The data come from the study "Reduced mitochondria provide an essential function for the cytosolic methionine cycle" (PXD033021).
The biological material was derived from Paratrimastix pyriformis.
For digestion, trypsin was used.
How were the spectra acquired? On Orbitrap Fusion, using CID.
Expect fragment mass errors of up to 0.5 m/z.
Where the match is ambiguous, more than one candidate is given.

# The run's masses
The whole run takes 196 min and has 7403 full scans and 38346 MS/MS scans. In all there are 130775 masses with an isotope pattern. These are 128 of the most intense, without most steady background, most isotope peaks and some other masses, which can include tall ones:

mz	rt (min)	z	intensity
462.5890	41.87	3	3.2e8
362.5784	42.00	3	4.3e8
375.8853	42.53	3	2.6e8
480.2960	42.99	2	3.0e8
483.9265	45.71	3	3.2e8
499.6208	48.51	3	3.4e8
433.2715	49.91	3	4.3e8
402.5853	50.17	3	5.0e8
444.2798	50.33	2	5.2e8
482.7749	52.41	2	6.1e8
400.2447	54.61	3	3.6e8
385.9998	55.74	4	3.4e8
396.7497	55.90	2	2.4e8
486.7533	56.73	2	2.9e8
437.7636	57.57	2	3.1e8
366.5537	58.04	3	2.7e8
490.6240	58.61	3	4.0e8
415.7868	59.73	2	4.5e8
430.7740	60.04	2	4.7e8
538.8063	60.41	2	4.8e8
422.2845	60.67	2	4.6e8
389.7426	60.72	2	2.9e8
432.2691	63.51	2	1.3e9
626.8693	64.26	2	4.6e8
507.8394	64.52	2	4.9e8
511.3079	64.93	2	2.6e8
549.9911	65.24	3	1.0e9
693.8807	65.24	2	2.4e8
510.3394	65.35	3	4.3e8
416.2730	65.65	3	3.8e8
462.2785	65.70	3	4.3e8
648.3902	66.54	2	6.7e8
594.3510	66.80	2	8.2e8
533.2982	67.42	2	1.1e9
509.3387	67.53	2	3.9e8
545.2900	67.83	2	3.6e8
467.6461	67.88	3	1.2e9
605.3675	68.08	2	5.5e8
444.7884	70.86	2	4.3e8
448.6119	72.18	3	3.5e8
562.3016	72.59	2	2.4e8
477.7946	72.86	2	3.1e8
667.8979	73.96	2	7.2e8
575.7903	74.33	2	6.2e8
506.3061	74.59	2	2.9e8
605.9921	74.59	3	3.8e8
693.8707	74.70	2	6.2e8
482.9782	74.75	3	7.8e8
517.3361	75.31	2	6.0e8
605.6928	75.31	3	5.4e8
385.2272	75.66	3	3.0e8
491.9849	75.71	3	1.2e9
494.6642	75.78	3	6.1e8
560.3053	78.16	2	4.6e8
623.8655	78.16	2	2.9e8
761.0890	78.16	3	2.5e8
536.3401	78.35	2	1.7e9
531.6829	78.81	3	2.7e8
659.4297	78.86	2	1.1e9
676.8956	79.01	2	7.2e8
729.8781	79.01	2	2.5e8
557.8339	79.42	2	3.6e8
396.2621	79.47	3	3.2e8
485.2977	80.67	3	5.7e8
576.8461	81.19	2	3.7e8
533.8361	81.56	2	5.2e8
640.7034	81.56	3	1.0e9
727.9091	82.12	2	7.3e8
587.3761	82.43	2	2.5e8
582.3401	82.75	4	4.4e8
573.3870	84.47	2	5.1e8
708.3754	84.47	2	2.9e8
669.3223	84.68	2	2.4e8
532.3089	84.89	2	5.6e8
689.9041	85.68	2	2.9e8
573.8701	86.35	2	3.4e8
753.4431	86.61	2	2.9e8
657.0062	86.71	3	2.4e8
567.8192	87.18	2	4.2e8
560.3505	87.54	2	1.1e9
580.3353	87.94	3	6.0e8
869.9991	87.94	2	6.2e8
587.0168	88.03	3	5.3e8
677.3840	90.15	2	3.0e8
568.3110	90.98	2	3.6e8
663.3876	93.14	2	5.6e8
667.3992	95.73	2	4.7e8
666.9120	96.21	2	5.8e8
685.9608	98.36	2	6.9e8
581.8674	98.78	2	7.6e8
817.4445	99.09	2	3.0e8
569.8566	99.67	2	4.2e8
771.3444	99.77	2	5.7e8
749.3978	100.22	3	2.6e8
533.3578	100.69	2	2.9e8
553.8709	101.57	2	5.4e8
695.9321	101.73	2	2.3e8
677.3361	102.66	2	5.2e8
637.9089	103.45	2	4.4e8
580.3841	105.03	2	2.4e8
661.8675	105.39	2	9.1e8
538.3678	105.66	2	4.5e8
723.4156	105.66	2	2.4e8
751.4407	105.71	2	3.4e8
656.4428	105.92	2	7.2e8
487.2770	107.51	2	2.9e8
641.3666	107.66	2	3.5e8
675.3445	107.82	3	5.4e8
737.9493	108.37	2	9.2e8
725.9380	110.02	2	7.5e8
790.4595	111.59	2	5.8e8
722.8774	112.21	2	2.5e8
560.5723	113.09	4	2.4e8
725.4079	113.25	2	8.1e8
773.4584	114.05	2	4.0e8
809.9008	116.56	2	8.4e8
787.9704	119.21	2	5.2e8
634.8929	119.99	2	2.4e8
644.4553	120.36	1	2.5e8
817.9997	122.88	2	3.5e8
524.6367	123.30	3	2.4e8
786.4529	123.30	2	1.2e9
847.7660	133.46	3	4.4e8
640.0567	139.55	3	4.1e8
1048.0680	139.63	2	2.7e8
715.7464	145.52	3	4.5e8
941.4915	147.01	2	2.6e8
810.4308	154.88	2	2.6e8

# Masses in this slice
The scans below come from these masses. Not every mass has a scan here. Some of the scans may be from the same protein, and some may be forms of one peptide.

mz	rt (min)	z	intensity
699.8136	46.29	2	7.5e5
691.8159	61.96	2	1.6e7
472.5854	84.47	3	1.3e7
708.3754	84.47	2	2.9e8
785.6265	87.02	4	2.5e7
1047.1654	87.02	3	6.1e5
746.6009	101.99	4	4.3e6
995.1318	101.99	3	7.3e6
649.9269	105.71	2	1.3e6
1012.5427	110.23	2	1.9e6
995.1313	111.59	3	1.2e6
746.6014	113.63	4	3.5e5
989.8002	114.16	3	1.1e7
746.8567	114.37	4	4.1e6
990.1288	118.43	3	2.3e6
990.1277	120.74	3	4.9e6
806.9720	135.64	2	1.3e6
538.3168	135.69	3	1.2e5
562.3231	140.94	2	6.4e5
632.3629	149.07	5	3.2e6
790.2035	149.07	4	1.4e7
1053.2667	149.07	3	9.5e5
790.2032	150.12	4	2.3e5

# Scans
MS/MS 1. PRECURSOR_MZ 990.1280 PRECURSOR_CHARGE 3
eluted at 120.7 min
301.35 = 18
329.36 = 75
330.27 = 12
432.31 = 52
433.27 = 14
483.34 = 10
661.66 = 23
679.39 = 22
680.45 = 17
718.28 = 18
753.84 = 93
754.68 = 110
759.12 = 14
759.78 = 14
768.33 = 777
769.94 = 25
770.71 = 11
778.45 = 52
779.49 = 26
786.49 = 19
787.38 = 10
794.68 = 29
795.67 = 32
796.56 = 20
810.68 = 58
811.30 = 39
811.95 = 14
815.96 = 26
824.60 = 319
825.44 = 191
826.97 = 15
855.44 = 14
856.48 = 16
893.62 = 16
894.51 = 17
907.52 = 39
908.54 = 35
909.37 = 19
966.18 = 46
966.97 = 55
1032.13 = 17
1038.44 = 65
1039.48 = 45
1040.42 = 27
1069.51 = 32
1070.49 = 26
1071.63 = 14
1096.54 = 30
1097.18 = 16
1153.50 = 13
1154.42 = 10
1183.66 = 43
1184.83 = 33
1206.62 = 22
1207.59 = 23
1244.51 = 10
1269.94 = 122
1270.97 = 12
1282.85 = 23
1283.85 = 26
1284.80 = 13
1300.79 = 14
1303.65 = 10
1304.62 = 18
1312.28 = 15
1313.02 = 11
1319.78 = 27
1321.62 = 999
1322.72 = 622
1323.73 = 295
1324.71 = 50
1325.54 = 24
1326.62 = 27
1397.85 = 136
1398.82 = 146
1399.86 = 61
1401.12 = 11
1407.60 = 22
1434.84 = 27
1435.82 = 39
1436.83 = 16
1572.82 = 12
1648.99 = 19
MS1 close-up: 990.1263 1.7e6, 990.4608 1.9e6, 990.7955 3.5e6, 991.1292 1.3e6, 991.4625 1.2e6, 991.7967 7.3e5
What it could be: not identified

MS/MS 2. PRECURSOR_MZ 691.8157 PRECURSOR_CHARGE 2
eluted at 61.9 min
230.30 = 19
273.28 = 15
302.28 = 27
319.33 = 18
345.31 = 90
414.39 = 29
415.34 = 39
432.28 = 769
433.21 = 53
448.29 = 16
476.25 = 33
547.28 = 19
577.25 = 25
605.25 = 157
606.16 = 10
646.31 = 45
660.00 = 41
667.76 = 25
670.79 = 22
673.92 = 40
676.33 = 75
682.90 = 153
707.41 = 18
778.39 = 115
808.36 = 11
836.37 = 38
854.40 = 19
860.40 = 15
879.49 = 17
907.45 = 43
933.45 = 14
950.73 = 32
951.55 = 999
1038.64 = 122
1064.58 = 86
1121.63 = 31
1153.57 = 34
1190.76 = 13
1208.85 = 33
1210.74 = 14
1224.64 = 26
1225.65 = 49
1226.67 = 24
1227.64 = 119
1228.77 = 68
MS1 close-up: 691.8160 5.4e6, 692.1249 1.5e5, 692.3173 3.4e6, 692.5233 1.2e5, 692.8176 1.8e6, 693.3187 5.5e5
What it could be:
1) [TMT6plex]-DMEAC[Carbamidomethyl]DIGSR - 99%
Protein: Phosphoglycerate kinase (PGK, A0SNX2)
Assigned peaks: y4 at 432.28; y7 at 778.39; y8 at 907.45; y9 at 1038.64; b1 at 345.31; b2 at 476.25; b3 at 605.25; b4 at 676.33; b5 at 836.37; b6 at 951.55; b7 at 1064.58; b8 at 1121.63; y3-NH3 at 302.28; y4-H2O at 414.39; y4-NH3 at 415.34; b6-H2O at 933.45; a3 at 577.25; parent-H2O(2+) at 682.90; y4 M+1 at 433.21; b3 M+1 at 606.16

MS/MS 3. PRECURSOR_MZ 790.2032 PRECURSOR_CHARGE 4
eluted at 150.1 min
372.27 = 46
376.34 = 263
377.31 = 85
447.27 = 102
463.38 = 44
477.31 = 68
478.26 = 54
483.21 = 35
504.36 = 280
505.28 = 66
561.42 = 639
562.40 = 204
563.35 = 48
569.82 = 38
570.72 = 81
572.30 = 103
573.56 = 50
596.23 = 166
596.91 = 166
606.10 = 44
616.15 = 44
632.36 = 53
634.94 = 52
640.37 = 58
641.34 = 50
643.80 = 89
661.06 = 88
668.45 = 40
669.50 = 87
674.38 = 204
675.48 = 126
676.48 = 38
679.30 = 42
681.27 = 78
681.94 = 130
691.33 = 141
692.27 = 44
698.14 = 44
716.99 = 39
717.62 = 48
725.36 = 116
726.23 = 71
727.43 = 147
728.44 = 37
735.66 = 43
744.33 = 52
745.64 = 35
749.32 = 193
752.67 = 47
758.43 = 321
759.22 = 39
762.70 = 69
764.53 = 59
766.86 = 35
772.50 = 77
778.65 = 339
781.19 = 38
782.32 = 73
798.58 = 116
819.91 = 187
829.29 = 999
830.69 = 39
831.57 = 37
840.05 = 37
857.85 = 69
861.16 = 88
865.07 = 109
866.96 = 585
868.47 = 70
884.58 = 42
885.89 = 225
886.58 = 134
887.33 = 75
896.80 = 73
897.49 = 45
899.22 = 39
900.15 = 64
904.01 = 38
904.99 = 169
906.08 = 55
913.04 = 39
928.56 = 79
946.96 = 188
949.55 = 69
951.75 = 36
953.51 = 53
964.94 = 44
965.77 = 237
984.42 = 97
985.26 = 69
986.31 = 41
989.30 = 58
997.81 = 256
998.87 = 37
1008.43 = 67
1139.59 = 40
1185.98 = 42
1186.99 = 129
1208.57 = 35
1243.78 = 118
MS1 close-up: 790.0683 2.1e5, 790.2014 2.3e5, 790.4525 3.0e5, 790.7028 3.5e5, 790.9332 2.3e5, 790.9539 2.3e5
What it could be:
1) [TMT6plex]-RELDYLGDAVYAPVHPFVVILGGAK[TMT6plex] - 99%
Protein: Phosphoglycerate kinase (PGK, A0SNX2)
Assigned peaks: y1 at 376.34; y2 at 447.27; y3 at 504.36; y4 at 561.42; y5 at 674.38; y7 at 886.58; y17(2+) at 984.42; b12(2+) at 798.58; b15(3+) at 643.80; b18(3+) at 758.43; b20(3+) at 829.29; b21(3+) at 866.96; b4-H2O or b17(3+) at 725.36; y1 M+1 at 377.31; y3 M+1 at 505.28; y4 M+1 at 562.40

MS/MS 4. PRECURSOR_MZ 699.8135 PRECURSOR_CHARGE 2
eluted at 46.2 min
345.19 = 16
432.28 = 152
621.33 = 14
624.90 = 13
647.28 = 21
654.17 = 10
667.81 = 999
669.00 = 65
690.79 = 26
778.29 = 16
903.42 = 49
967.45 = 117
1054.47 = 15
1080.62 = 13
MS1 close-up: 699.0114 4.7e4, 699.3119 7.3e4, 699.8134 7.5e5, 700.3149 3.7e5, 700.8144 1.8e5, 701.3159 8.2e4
Against scan 2, the neutral mass is about 16.00 Da heavier. Shared peaks include scan 2's b1 and y4. Moved by the same mass: scan 2's b3 to 621.33, b6 to 967.45, y9 to 1054.47.
What it could be:
1) [TMT6plex]-DM[Oxidation]EAC[Carbamidomethyl]DIGSR - 90%
Protein: Phosphoglycerate kinase (PGK, A0SNX2)
Assigned peaks: y4 at 432.28; y9 at 1054.47; b1 at 345.19; b3 at 621.33; b6 at 967.45; parent-H2O(2+) at 690.79

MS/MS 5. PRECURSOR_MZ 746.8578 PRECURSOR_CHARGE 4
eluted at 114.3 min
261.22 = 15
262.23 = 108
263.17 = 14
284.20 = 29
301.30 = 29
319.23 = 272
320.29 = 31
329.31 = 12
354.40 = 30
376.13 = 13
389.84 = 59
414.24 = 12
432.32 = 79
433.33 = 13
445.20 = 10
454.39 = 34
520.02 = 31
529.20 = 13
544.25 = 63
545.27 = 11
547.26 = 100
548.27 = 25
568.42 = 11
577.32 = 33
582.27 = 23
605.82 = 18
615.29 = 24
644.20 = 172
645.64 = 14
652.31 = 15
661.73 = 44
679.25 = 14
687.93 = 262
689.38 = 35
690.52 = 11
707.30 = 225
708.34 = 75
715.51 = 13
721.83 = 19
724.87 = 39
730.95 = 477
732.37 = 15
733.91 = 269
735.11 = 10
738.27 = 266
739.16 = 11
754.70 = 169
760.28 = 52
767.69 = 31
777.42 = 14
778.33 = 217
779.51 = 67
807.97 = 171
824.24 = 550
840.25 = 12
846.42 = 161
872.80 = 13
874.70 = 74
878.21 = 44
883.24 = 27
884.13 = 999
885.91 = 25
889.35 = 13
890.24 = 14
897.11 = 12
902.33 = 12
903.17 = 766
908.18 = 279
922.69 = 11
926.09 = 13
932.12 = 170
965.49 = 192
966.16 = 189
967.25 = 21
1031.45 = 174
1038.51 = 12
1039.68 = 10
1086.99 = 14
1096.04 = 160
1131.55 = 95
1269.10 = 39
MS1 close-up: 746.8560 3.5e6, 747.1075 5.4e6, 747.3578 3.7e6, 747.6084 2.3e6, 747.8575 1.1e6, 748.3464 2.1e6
What it could be:
1) [TMT6plex]-VPGPVVEC[Carbamidomethyl]DVDHIPADM[Oxidation]EAC[Carbamidomethyl]DIGSR isolated at M+1 - 90%
Protein: Phosphoglycerate kinase (PGK, A0SNX2)
Assigned peaks: y2 at 262.23; y3 at 319.23; y4 at 432.32; y5 at 547.26; y6 at 707.30; y6(2+) at 354.40; y7 at 778.33; y24(3+) at 885.91; b12(2+) at 767.69; b13(2+) at 824.24; b15(2+) at 908.18; b16(2+) at 965.49; y6-H2O at 689.38; y4 M+1 at 433.33; y5 M+1 at 548.27; y6-H2O M+1 at 690.52; y6 M+1 at 708.34; y7 M+1 at 779.51

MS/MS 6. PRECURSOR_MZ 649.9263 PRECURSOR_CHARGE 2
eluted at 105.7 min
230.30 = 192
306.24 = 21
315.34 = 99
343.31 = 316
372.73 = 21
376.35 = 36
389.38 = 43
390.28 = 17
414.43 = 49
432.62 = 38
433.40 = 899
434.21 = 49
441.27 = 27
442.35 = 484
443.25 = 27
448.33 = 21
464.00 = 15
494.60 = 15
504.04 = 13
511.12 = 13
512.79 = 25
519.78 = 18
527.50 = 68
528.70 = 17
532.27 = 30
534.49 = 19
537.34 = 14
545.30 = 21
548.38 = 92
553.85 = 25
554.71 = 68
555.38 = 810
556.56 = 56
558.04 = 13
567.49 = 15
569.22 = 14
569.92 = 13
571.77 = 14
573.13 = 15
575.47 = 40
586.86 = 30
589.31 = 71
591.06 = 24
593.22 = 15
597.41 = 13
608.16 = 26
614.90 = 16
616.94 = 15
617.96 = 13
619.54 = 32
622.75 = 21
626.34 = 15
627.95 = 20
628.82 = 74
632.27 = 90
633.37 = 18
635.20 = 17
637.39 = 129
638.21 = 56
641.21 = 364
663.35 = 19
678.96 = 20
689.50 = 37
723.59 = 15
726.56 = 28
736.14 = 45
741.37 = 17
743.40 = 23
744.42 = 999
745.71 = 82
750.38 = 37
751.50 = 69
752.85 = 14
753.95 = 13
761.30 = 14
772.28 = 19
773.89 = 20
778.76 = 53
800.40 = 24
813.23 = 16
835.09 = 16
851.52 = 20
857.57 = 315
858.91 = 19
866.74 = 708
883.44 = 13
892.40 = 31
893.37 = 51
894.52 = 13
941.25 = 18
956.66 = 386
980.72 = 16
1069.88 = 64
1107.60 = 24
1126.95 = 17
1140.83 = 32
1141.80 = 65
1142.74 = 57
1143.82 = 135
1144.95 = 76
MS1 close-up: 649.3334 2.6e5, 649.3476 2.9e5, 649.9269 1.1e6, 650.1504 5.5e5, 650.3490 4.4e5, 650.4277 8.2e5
What it could be:
1) [TMT6plex]-IVLPVDGK[TMT6plex] - 99%
Protein: Phosphoglycerate kinase (PGK, A0SNX2)
Assigned peaks: y1 at 376.35; y2 at 433.40; y3 at 548.38; y5 at 744.42; y5(2+) at 372.73; y6 at 857.57; y7 at 956.66; b1 at 343.31; b2 at 442.35; b3 at 555.38; b5 at 751.50; b6 at 866.74; y5-H2O at 726.56; a1 at 315.34; a2 at 414.43; a3 at 527.50; parent-H2O(2+) at 641.21; y2 M+1 at 434.21; b2 M+1 at 443.25; b3 M+1 at 556.56

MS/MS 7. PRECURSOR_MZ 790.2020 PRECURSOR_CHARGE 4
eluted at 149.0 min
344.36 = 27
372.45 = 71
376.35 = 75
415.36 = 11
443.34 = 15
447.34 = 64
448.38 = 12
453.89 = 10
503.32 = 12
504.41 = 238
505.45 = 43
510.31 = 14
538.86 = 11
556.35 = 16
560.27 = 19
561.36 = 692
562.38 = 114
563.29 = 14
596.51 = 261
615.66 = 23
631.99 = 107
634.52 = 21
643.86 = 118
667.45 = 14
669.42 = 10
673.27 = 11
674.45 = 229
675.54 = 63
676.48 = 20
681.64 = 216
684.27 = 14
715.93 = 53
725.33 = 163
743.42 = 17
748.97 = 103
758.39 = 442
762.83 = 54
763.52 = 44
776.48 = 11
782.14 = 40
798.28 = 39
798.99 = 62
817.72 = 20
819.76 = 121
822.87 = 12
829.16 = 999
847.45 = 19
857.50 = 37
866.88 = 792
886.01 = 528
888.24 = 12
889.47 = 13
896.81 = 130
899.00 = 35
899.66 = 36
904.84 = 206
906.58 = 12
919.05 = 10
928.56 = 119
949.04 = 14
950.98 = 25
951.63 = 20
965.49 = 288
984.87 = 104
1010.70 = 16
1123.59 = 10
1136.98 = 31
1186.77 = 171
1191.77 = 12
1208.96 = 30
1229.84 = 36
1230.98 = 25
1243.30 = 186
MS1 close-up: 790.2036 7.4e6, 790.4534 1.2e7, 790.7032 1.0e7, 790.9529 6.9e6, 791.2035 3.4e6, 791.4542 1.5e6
Same precursor as scan 3. Shared peaks include that scan's b18(3+), b20(3+), b21(3+), y1, y2, y3, y4 and y5.
What it could be:
1) [TMT6plex]-RELDYLGDAVYAPVHPFVVILGGAK[TMT6plex] - 99%
Protein: Phosphoglycerate kinase (PGK, A0SNX2)
Assigned peaks: y1 at 376.35; y2 at 447.34; y3 at 504.41; y4 at 561.36; y5 at 674.45; y10 at 1229.84; y10(2+) at 615.66; y13(2+) at 782.14; y15(2+) at 899.00; b4(2+) at 372.45; b8(2+) at 596.51; b9(2+) at 631.99; b10(2+) at 681.64; b11(2+) at 762.83; b14(2+) at 896.81; b15(2+) at 965.49; b15(3+) at 643.86; b18(3+) at 758.39; b20(3+) at 829.16; b21(3+) at 866.88; b23(3+) at 904.84; b24(3+) at 928.56; b17(3+) or b4-H2O at 725.33; y2 M+1 at 448.38; y3 M+1 at 505.45; y4 M+1 at 562.38; y5 M+1 at 675.54; y10 M+1 at 1230.98

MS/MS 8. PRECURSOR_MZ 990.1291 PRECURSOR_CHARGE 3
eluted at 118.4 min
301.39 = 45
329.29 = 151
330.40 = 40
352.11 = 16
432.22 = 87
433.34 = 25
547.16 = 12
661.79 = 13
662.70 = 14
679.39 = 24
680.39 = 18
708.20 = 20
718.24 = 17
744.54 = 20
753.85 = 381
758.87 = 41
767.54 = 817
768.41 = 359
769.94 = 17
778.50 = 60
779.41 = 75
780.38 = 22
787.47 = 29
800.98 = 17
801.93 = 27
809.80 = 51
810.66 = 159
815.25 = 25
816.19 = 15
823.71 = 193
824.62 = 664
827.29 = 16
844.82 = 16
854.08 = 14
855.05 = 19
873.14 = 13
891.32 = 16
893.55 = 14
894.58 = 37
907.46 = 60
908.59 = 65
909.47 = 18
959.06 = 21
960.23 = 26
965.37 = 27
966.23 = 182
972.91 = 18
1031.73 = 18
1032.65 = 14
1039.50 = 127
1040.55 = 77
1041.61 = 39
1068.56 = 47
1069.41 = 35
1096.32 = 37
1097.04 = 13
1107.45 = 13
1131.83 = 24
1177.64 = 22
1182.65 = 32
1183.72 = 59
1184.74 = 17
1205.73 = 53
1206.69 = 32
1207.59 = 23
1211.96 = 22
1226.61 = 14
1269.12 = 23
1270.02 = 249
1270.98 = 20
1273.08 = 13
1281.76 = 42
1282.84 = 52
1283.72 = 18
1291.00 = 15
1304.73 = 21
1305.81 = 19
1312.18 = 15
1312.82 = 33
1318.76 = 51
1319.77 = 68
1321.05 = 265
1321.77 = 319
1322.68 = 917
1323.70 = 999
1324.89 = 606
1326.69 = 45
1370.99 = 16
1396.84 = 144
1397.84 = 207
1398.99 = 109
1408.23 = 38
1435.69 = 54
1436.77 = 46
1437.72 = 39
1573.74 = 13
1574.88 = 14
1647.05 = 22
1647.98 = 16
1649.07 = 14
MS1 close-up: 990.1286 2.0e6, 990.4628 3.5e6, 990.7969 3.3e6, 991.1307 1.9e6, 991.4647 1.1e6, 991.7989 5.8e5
What it could be: none found

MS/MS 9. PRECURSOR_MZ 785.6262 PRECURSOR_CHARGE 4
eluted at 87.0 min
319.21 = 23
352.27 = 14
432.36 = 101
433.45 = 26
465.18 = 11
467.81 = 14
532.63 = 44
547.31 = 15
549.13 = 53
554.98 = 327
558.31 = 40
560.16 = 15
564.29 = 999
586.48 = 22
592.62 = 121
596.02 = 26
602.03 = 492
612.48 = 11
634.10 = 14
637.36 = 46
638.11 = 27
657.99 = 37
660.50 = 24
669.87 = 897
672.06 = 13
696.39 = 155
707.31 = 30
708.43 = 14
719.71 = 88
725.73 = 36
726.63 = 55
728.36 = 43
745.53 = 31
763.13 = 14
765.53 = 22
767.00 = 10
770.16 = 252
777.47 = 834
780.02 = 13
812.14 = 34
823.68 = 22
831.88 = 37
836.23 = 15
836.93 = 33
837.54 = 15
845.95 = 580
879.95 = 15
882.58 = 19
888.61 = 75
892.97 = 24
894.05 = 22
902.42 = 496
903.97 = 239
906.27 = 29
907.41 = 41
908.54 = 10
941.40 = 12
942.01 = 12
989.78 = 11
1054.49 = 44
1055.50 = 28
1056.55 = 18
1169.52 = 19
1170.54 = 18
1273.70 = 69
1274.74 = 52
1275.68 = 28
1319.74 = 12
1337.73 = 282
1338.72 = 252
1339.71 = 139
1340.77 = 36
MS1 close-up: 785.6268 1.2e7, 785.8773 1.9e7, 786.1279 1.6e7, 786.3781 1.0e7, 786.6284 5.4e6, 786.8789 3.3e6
What it could be:
1) [TMT6plex]-RVPGPVVEC[Carbamidomethyl]DVDHIPADM[Oxidation]EAC[Carbamidomethyl]DIGSR - 99%
Protein: Phosphoglycerate kinase (PGK, A0SNX2)
Assigned peaks: y3 at 319.21; y4 at 432.36; y6 at 707.31; y8 at 907.41; y9 at 1054.49; y12 at 1337.73; b8(2+) at 532.63; b10(2+) at 669.87; b11(2+) at 719.71; b13(3+) at 564.29; b14(2+) at 902.42; b14(3+) at 602.03; b17(3+) at 696.39; y4 M+1 at 433.45; y6 M+1 at 708.43; y8 M+1 at 908.54; y9 M+1 at 1055.50

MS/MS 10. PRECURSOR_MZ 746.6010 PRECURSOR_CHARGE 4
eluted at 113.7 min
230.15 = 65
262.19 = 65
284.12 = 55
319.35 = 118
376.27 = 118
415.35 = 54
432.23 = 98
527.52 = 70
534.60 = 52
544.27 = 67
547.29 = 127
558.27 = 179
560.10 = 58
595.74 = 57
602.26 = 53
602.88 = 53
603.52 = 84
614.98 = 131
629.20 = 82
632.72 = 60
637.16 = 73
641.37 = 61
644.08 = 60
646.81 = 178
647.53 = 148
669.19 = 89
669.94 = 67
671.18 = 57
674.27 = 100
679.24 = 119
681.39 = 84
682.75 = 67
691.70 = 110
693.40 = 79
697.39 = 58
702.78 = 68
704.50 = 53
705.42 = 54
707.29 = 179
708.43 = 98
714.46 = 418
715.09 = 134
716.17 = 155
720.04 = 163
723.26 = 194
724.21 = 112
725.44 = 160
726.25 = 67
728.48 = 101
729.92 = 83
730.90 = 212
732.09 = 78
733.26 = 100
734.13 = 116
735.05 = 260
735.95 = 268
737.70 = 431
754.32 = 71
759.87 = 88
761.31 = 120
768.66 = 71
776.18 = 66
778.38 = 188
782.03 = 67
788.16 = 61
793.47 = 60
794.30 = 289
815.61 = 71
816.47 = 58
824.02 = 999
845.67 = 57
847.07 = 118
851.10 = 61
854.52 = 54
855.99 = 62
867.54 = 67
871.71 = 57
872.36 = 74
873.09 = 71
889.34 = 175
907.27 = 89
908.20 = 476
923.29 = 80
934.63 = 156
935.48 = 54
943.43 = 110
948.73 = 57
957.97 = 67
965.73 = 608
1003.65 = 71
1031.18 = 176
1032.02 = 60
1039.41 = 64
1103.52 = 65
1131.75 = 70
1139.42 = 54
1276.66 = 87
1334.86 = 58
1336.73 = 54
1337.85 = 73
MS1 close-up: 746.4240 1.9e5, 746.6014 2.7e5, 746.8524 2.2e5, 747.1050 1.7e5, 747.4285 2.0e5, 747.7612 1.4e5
Compared with scan 9, the neutral mass is about 156.10 Da lighter. Shared peaks include that scan's y3, y4, y6 and y8. Shifted by that mass, divided by the ion's charge: that scan's b14(2+) to 824.02 (b13(2+) here).
What it could be:
1) [TMT6plex]-VPGPVVEC[Carbamidomethyl]DVDHIPADM[Oxidation]EAC[Carbamidomethyl]DIGSR - 99%
Protein: Phosphoglycerate kinase (PGK, A0SNX2)
Assigned peaks: y2 at 262.19; y3 at 319.35; y4 at 432.23; y5 at 547.29; y6 at 707.29; y7 at 778.38; y8 at 907.27; y12(2+) at 669.19; y14(2+) at 794.30; b5 at 679.24; b13(2+) at 824.02; b15(2+) at 908.20; b16(2+) at 965.73; b21(2+) at 1276.66; y7-NH3 at 761.31; y6 M+1 at 708.43

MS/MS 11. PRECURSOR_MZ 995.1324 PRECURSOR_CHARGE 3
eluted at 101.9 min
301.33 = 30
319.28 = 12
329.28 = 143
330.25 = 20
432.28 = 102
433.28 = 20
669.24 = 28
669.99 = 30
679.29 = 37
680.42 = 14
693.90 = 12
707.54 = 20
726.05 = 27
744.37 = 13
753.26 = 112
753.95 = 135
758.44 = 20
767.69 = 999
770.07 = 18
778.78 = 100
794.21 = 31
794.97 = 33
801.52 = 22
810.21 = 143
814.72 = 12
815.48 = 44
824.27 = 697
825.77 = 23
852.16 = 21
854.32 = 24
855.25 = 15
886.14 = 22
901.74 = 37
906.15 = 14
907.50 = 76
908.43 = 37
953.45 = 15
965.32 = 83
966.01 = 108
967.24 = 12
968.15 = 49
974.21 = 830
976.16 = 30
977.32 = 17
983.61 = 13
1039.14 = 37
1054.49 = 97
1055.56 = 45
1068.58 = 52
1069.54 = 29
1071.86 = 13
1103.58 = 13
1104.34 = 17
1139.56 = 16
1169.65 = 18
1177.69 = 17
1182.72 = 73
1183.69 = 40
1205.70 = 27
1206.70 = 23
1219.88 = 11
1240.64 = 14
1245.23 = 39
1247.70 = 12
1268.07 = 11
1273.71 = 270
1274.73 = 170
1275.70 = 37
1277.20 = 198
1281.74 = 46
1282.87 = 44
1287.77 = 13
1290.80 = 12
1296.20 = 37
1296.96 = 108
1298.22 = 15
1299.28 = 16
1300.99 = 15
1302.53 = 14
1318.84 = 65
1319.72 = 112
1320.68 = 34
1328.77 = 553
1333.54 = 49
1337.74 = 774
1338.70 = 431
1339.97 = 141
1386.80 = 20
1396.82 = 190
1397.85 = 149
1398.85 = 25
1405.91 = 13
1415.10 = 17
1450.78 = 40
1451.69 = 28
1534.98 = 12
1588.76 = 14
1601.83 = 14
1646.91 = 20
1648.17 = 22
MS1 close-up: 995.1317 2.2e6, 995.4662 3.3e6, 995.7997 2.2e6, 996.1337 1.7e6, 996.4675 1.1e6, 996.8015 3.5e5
The same neutral mass as scan 10, at another charge, but 12 min earlier. Recurring here: that scan's b13(2+), b16(2+), y4, y6 and y12(2+).
What it could be:
1) [TMT6plex]-VPGPVVEC[Carbamidomethyl]DVDHIPADM[Oxidation]EAC[Carbamidomethyl]DIGSR - 99%
Protein: Phosphoglycerate kinase (PGK, A0SNX2)
Assigned peaks: y4 at 432.28; y6 at 707.54; y9 at 1054.49; y12 at 1337.74; y12(2+) at 669.24; y13 at 1450.78; y13(2+) at 726.05; y15(2+) at 852.16; y16(2+) at 901.74; b1 at 329.28; b6 at 778.78; b9 at 1182.72; b10 at 1281.74; b11 at 1396.82; b12(2+) at 767.69; b13(2+) at 824.27; b16(2+) at 965.32; b22(2+) at 1333.54; y4 M+1 at 433.28; y9 M+1 at 1055.56; b9 M+1 at 1183.69; b10 M+1 at 1282.87; y12 M+1 at 1338.70; b11 M+1 at 1397.85; y13 M+1 at 1451.69

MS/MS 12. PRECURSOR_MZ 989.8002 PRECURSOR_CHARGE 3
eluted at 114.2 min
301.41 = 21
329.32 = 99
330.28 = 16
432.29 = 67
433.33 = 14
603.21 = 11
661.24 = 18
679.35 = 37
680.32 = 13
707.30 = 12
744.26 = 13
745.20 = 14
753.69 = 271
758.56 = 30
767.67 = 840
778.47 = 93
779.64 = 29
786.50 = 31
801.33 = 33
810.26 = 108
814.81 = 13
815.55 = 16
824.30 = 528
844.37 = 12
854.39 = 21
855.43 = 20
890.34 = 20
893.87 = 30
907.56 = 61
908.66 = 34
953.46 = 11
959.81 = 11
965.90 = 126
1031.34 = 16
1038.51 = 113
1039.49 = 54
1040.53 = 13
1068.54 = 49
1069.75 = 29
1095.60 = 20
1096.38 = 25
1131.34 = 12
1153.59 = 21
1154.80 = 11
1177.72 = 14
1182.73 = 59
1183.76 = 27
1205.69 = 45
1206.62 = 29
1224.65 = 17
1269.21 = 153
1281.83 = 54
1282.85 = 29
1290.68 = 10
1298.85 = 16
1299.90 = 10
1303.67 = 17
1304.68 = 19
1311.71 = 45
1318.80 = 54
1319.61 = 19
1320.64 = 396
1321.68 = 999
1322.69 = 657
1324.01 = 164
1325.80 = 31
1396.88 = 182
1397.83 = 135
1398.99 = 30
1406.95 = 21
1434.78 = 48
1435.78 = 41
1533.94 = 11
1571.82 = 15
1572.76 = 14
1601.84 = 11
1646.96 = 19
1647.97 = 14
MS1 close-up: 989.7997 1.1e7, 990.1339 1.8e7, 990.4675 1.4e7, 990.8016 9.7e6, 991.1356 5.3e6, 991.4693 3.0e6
Compared with scan 10, the neutral mass is about 16.00 Da lighter. Shared peaks include that scan's b13(2+), b16(2+), y4, y7 and y8. Moved by the same mass, divided by the ion's charge: that scan's y14(2+) to 786.50.
What it could be:
1) [TMT6plex]-VPGPVVEC[Carbamidomethyl]DVDHIPADMEAC[Carbamidomethyl]DIGSR - 99%
Protein: Phosphoglycerate kinase (PGK, A0SNX2)
Assigned peaks: y4 at 432.29; y7 at 778.47; y8 at 907.56; y9 at 1038.51; y10 at 1153.59; y12 at 1321.68; y13 at 1434.78; y14 at 1571.82; y14(2+) at 786.50; b1 at 329.32; b9 at 1182.73; b10 at 1281.83; b11 at 1396.88; b12(2+) at 767.67; b13 at 1646.96; b13(2+) at 824.30; b16(2+) at 965.90; b12-H2O(2+) at 758.56; a1 at 301.41; y4 M+1 at 433.33; y7 M+1 at 779.64; y8 M+1 at 908.66; y9 M+1 at 1039.49; b9 M+1 at 1183.76; b10 M+1 at 1282.85; y12 M+1 at 1322.69; b11 M+1 at 1397.83; y13 M+1 at 1435.78; y14 M+1 at 1572.76; b13 M+1 at 1647.97

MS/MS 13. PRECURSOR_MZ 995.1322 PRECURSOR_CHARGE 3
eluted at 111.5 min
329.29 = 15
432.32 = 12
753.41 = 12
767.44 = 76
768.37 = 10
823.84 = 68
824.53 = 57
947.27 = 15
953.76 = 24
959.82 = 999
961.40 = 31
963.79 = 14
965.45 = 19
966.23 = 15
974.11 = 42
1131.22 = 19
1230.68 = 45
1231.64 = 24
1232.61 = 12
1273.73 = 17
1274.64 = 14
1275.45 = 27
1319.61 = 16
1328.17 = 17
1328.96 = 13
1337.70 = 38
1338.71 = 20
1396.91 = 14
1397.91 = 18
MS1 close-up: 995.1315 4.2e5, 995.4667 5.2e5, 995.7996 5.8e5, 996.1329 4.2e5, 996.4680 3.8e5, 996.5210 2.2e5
What it could be:
1) [TMT6plex]-VPGPVVEC[Carbamidomethyl]DVDHIPADM[Oxidation]EAC[Carbamidomethyl]DIGSR - 90%
Protein: Phosphoglycerate kinase (PGK, A0SNX2)
Assigned peaks: y12 at 1337.70; b12(2+) at 767.44; y12 M+1 at 1338.71

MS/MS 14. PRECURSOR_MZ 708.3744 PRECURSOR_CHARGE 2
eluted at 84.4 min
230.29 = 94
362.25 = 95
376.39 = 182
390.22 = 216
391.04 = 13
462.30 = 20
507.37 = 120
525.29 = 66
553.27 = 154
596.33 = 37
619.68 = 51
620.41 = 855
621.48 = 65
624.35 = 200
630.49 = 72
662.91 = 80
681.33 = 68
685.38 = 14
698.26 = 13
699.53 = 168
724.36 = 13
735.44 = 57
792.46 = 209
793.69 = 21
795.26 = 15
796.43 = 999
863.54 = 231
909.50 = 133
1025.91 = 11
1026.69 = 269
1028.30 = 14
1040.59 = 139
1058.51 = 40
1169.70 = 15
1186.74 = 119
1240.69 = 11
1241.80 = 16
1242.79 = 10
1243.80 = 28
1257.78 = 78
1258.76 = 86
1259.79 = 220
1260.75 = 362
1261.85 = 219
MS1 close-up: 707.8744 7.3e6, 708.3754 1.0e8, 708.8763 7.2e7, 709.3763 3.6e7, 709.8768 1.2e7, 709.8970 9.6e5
What it could be:
1) [TMT6plex]-C[Carbamidomethyl]YAGDLMK[TMT6plex] - 99%
Protein: Phosphoglycerate kinase (PGK, A0SNX2)
Assigned peaks: y1 at 376.39; y2 at 507.37; y3 at 620.41; y4 at 735.44; y5 at 792.46; y6 at 863.54; y7 at 1026.69; b1 at 390.22; b2 at 553.27; b3 at 624.35; b4 at 681.33; b5 at 796.43; b6 at 909.50; b7 at 1040.59; a1 at 362.25; a2 at 525.29; a3 at 596.33; parent-H2O(2+) at 699.53; b1 M+1 at 391.04; y3 M+1 at 621.48

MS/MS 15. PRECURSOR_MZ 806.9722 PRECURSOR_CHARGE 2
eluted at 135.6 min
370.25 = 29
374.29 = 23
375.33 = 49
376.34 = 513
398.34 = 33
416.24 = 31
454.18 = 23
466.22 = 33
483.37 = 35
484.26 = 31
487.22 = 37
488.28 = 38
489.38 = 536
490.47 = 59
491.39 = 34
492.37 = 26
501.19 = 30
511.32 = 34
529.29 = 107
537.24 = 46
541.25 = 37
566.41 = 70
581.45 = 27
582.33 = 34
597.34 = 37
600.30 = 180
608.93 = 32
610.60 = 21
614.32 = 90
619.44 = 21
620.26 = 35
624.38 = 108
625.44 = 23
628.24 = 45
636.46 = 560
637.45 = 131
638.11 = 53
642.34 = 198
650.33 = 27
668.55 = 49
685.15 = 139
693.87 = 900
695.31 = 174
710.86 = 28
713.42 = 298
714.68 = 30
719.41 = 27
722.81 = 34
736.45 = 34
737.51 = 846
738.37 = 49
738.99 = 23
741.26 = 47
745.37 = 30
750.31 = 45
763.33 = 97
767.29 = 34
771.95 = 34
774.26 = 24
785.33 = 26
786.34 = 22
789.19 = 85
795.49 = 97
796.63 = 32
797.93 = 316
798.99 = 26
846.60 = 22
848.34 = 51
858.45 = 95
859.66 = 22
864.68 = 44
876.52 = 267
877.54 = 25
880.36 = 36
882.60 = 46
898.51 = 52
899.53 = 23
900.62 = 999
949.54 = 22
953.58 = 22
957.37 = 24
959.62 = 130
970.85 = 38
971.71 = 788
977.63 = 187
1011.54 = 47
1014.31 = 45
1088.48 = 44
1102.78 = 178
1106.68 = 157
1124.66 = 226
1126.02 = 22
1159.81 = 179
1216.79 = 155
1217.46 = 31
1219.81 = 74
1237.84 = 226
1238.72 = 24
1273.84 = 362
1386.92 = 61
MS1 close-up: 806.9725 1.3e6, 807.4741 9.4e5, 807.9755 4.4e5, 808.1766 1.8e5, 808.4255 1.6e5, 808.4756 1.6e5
What it could be:
1) LLIGGGMAYTFLK[TMT6plex] - 99%
Protein: Phosphoglycerate kinase (PGK, A0SNX2)
Assigned peaks: y1 at 376.34; y2 at 489.38; y3 at 636.46; y4 at 737.51; y5 at 900.62; y6 at 971.71; y7 at 1102.78; y8 at 1159.81; y9 at 1216.79; y10 at 1273.84; y11 at 1386.92; y11(2+) at 693.87; b6 at 511.32; b7 at 642.34; b8 at 713.42; b9 at 876.52; b10 at 977.63; b11 at 1124.66; b12 at 1237.84; y3-NH3 at 619.44; y5-H2O at 882.60; y6-H2O at 953.58; y11-H2O(2+) at 685.15; b7-H2O at 624.38; b8-H2O at 695.31; b9-H2O at 858.45; b10-H2O at 959.62; b11-H2O at 1106.68; b12-H2O at 1219.81; parent-H2O(2+) at 797.93; y2 M+1 at 490.47; b7-H2O M+1 at 625.44; y3 M+1 at 637.45; y4 M+1 at 738.37; b9 M+1 at 877.54; b12 M+1 at 1238.72

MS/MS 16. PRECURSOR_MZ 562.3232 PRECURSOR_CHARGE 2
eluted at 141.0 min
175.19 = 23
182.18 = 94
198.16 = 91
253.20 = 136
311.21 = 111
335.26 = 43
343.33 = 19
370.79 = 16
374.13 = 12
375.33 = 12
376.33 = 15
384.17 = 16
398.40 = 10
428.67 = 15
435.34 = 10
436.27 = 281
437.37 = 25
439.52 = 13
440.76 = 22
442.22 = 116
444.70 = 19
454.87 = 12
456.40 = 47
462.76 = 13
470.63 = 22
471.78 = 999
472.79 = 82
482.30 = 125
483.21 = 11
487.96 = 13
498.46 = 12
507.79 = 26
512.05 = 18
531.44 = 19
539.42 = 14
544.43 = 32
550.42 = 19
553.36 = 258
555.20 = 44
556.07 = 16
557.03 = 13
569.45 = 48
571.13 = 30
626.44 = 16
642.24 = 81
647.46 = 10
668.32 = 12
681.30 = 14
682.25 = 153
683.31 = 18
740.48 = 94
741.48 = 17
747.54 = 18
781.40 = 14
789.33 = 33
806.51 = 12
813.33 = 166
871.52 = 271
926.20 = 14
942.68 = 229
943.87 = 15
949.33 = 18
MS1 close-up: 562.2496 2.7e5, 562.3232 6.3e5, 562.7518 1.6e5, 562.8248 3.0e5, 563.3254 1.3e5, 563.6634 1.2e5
What it could be:
1) [TMT6plex]-LLIGGGMAY - 99%
Protein: Phosphoglycerate kinase (PGK, A0SNX2)
Assigned peaks: y1 at 182.18; y2 at 253.20; y6 at 555.20; b2 at 456.40; b3 at 569.45; b6 at 740.48; b7 at 871.52; b8 at 942.68; parent-H2O(2+) at 553.36; y6 M+1 at 556.07; b6 M+1 at 741.48; b8 M+1 at 943.87

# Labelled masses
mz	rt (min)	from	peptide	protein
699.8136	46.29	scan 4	[TMT6plex]-DM[Oxidation]EAC[Carbamidomethyl]DIGSR	PGK
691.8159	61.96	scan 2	[TMT6plex]-DMEAC[Carbamidomethyl]DIGSR	PGK
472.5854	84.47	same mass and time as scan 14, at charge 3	[TMT6plex]-C[Carbamidomethyl]YAGDLMK[TMT6plex]	PGK
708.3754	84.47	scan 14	[TMT6plex]-C[Carbamidomethyl]YAGDLMK[TMT6plex]	PGK
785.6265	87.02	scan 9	[TMT6plex]-RVPGPVVEC[Carbamidomethyl]DVDHIPADM[Oxidation]EAC[Carbamidomethyl]DIGSR	PGK
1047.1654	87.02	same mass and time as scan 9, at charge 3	[TMT6plex]-RVPGPVVEC[Carbamidomethyl]DVDHIPADM[Oxidation]EAC[Carbamidomethyl]DIGSR	PGK
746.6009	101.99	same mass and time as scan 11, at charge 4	[TMT6plex]-VPGPVVEC[Carbamidomethyl]DVDHIPADM[Oxidation]EAC[Carbamidomethyl]DIGSR	PGK
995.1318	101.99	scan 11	[TMT6plex]-VPGPVVEC[Carbamidomethyl]DVDHIPADM[Oxidation]EAC[Carbamidomethyl]DIGSR	PGK
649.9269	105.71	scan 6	[TMT6plex]-IVLPVDGK[TMT6plex]	PGK
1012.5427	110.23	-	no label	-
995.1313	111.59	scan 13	[TMT6plex]-VPGPVVEC[Carbamidomethyl]DVDHIPADM[Oxidation]EAC[Carbamidomethyl]DIGSR	PGK
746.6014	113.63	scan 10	[TMT6plex]-VPGPVVEC[Carbamidomethyl]DVDHIPADM[Oxidation]EAC[Carbamidomethyl]DIGSR	PGK
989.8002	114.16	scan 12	[TMT6plex]-VPGPVVEC[Carbamidomethyl]DVDHIPADMEAC[Carbamidomethyl]DIGSR	PGK
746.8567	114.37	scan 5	[TMT6plex]-VPGPVVEC[Carbamidomethyl]DVDHIPADM[Oxidation]EAC[Carbamidomethyl]DIGSR isolated at M+1	PGK
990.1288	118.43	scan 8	no label	-
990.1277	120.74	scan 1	no label	-
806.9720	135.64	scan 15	LLIGGGMAYTFLK[TMT6plex]	PGK
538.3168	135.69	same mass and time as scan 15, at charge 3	LLIGGGMAYTFLK[TMT6plex]	PGK
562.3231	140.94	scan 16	[TMT6plex]-LLIGGGMAY	PGK
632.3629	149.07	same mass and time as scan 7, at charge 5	[TMT6plex]-RELDYLGDAVYAPVHPFVVILGGAK[TMT6plex]	PGK
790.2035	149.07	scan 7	[TMT6plex]-RELDYLGDAVYAPVHPFVVILGGAK[TMT6plex]	PGK
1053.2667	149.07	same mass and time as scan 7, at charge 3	[TMT6plex]-RELDYLGDAVYAPVHPFVVILGGAK[TMT6plex]	PGK
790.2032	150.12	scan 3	[TMT6plex]-RELDYLGDAVYAPVHPFVVILGGAK[TMT6plex]	PGK

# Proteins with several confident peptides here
- Scans 2, 3, 4, 5, 6, 7, 9, 10, 11, 12, 13, 14, 15 and 16: 8 peptides of Phosphoglycerate kinase (PGK, A0SNX2). These scans cover residues 167-199, 217-229, 259-266 and 277-302 of its 401 residues.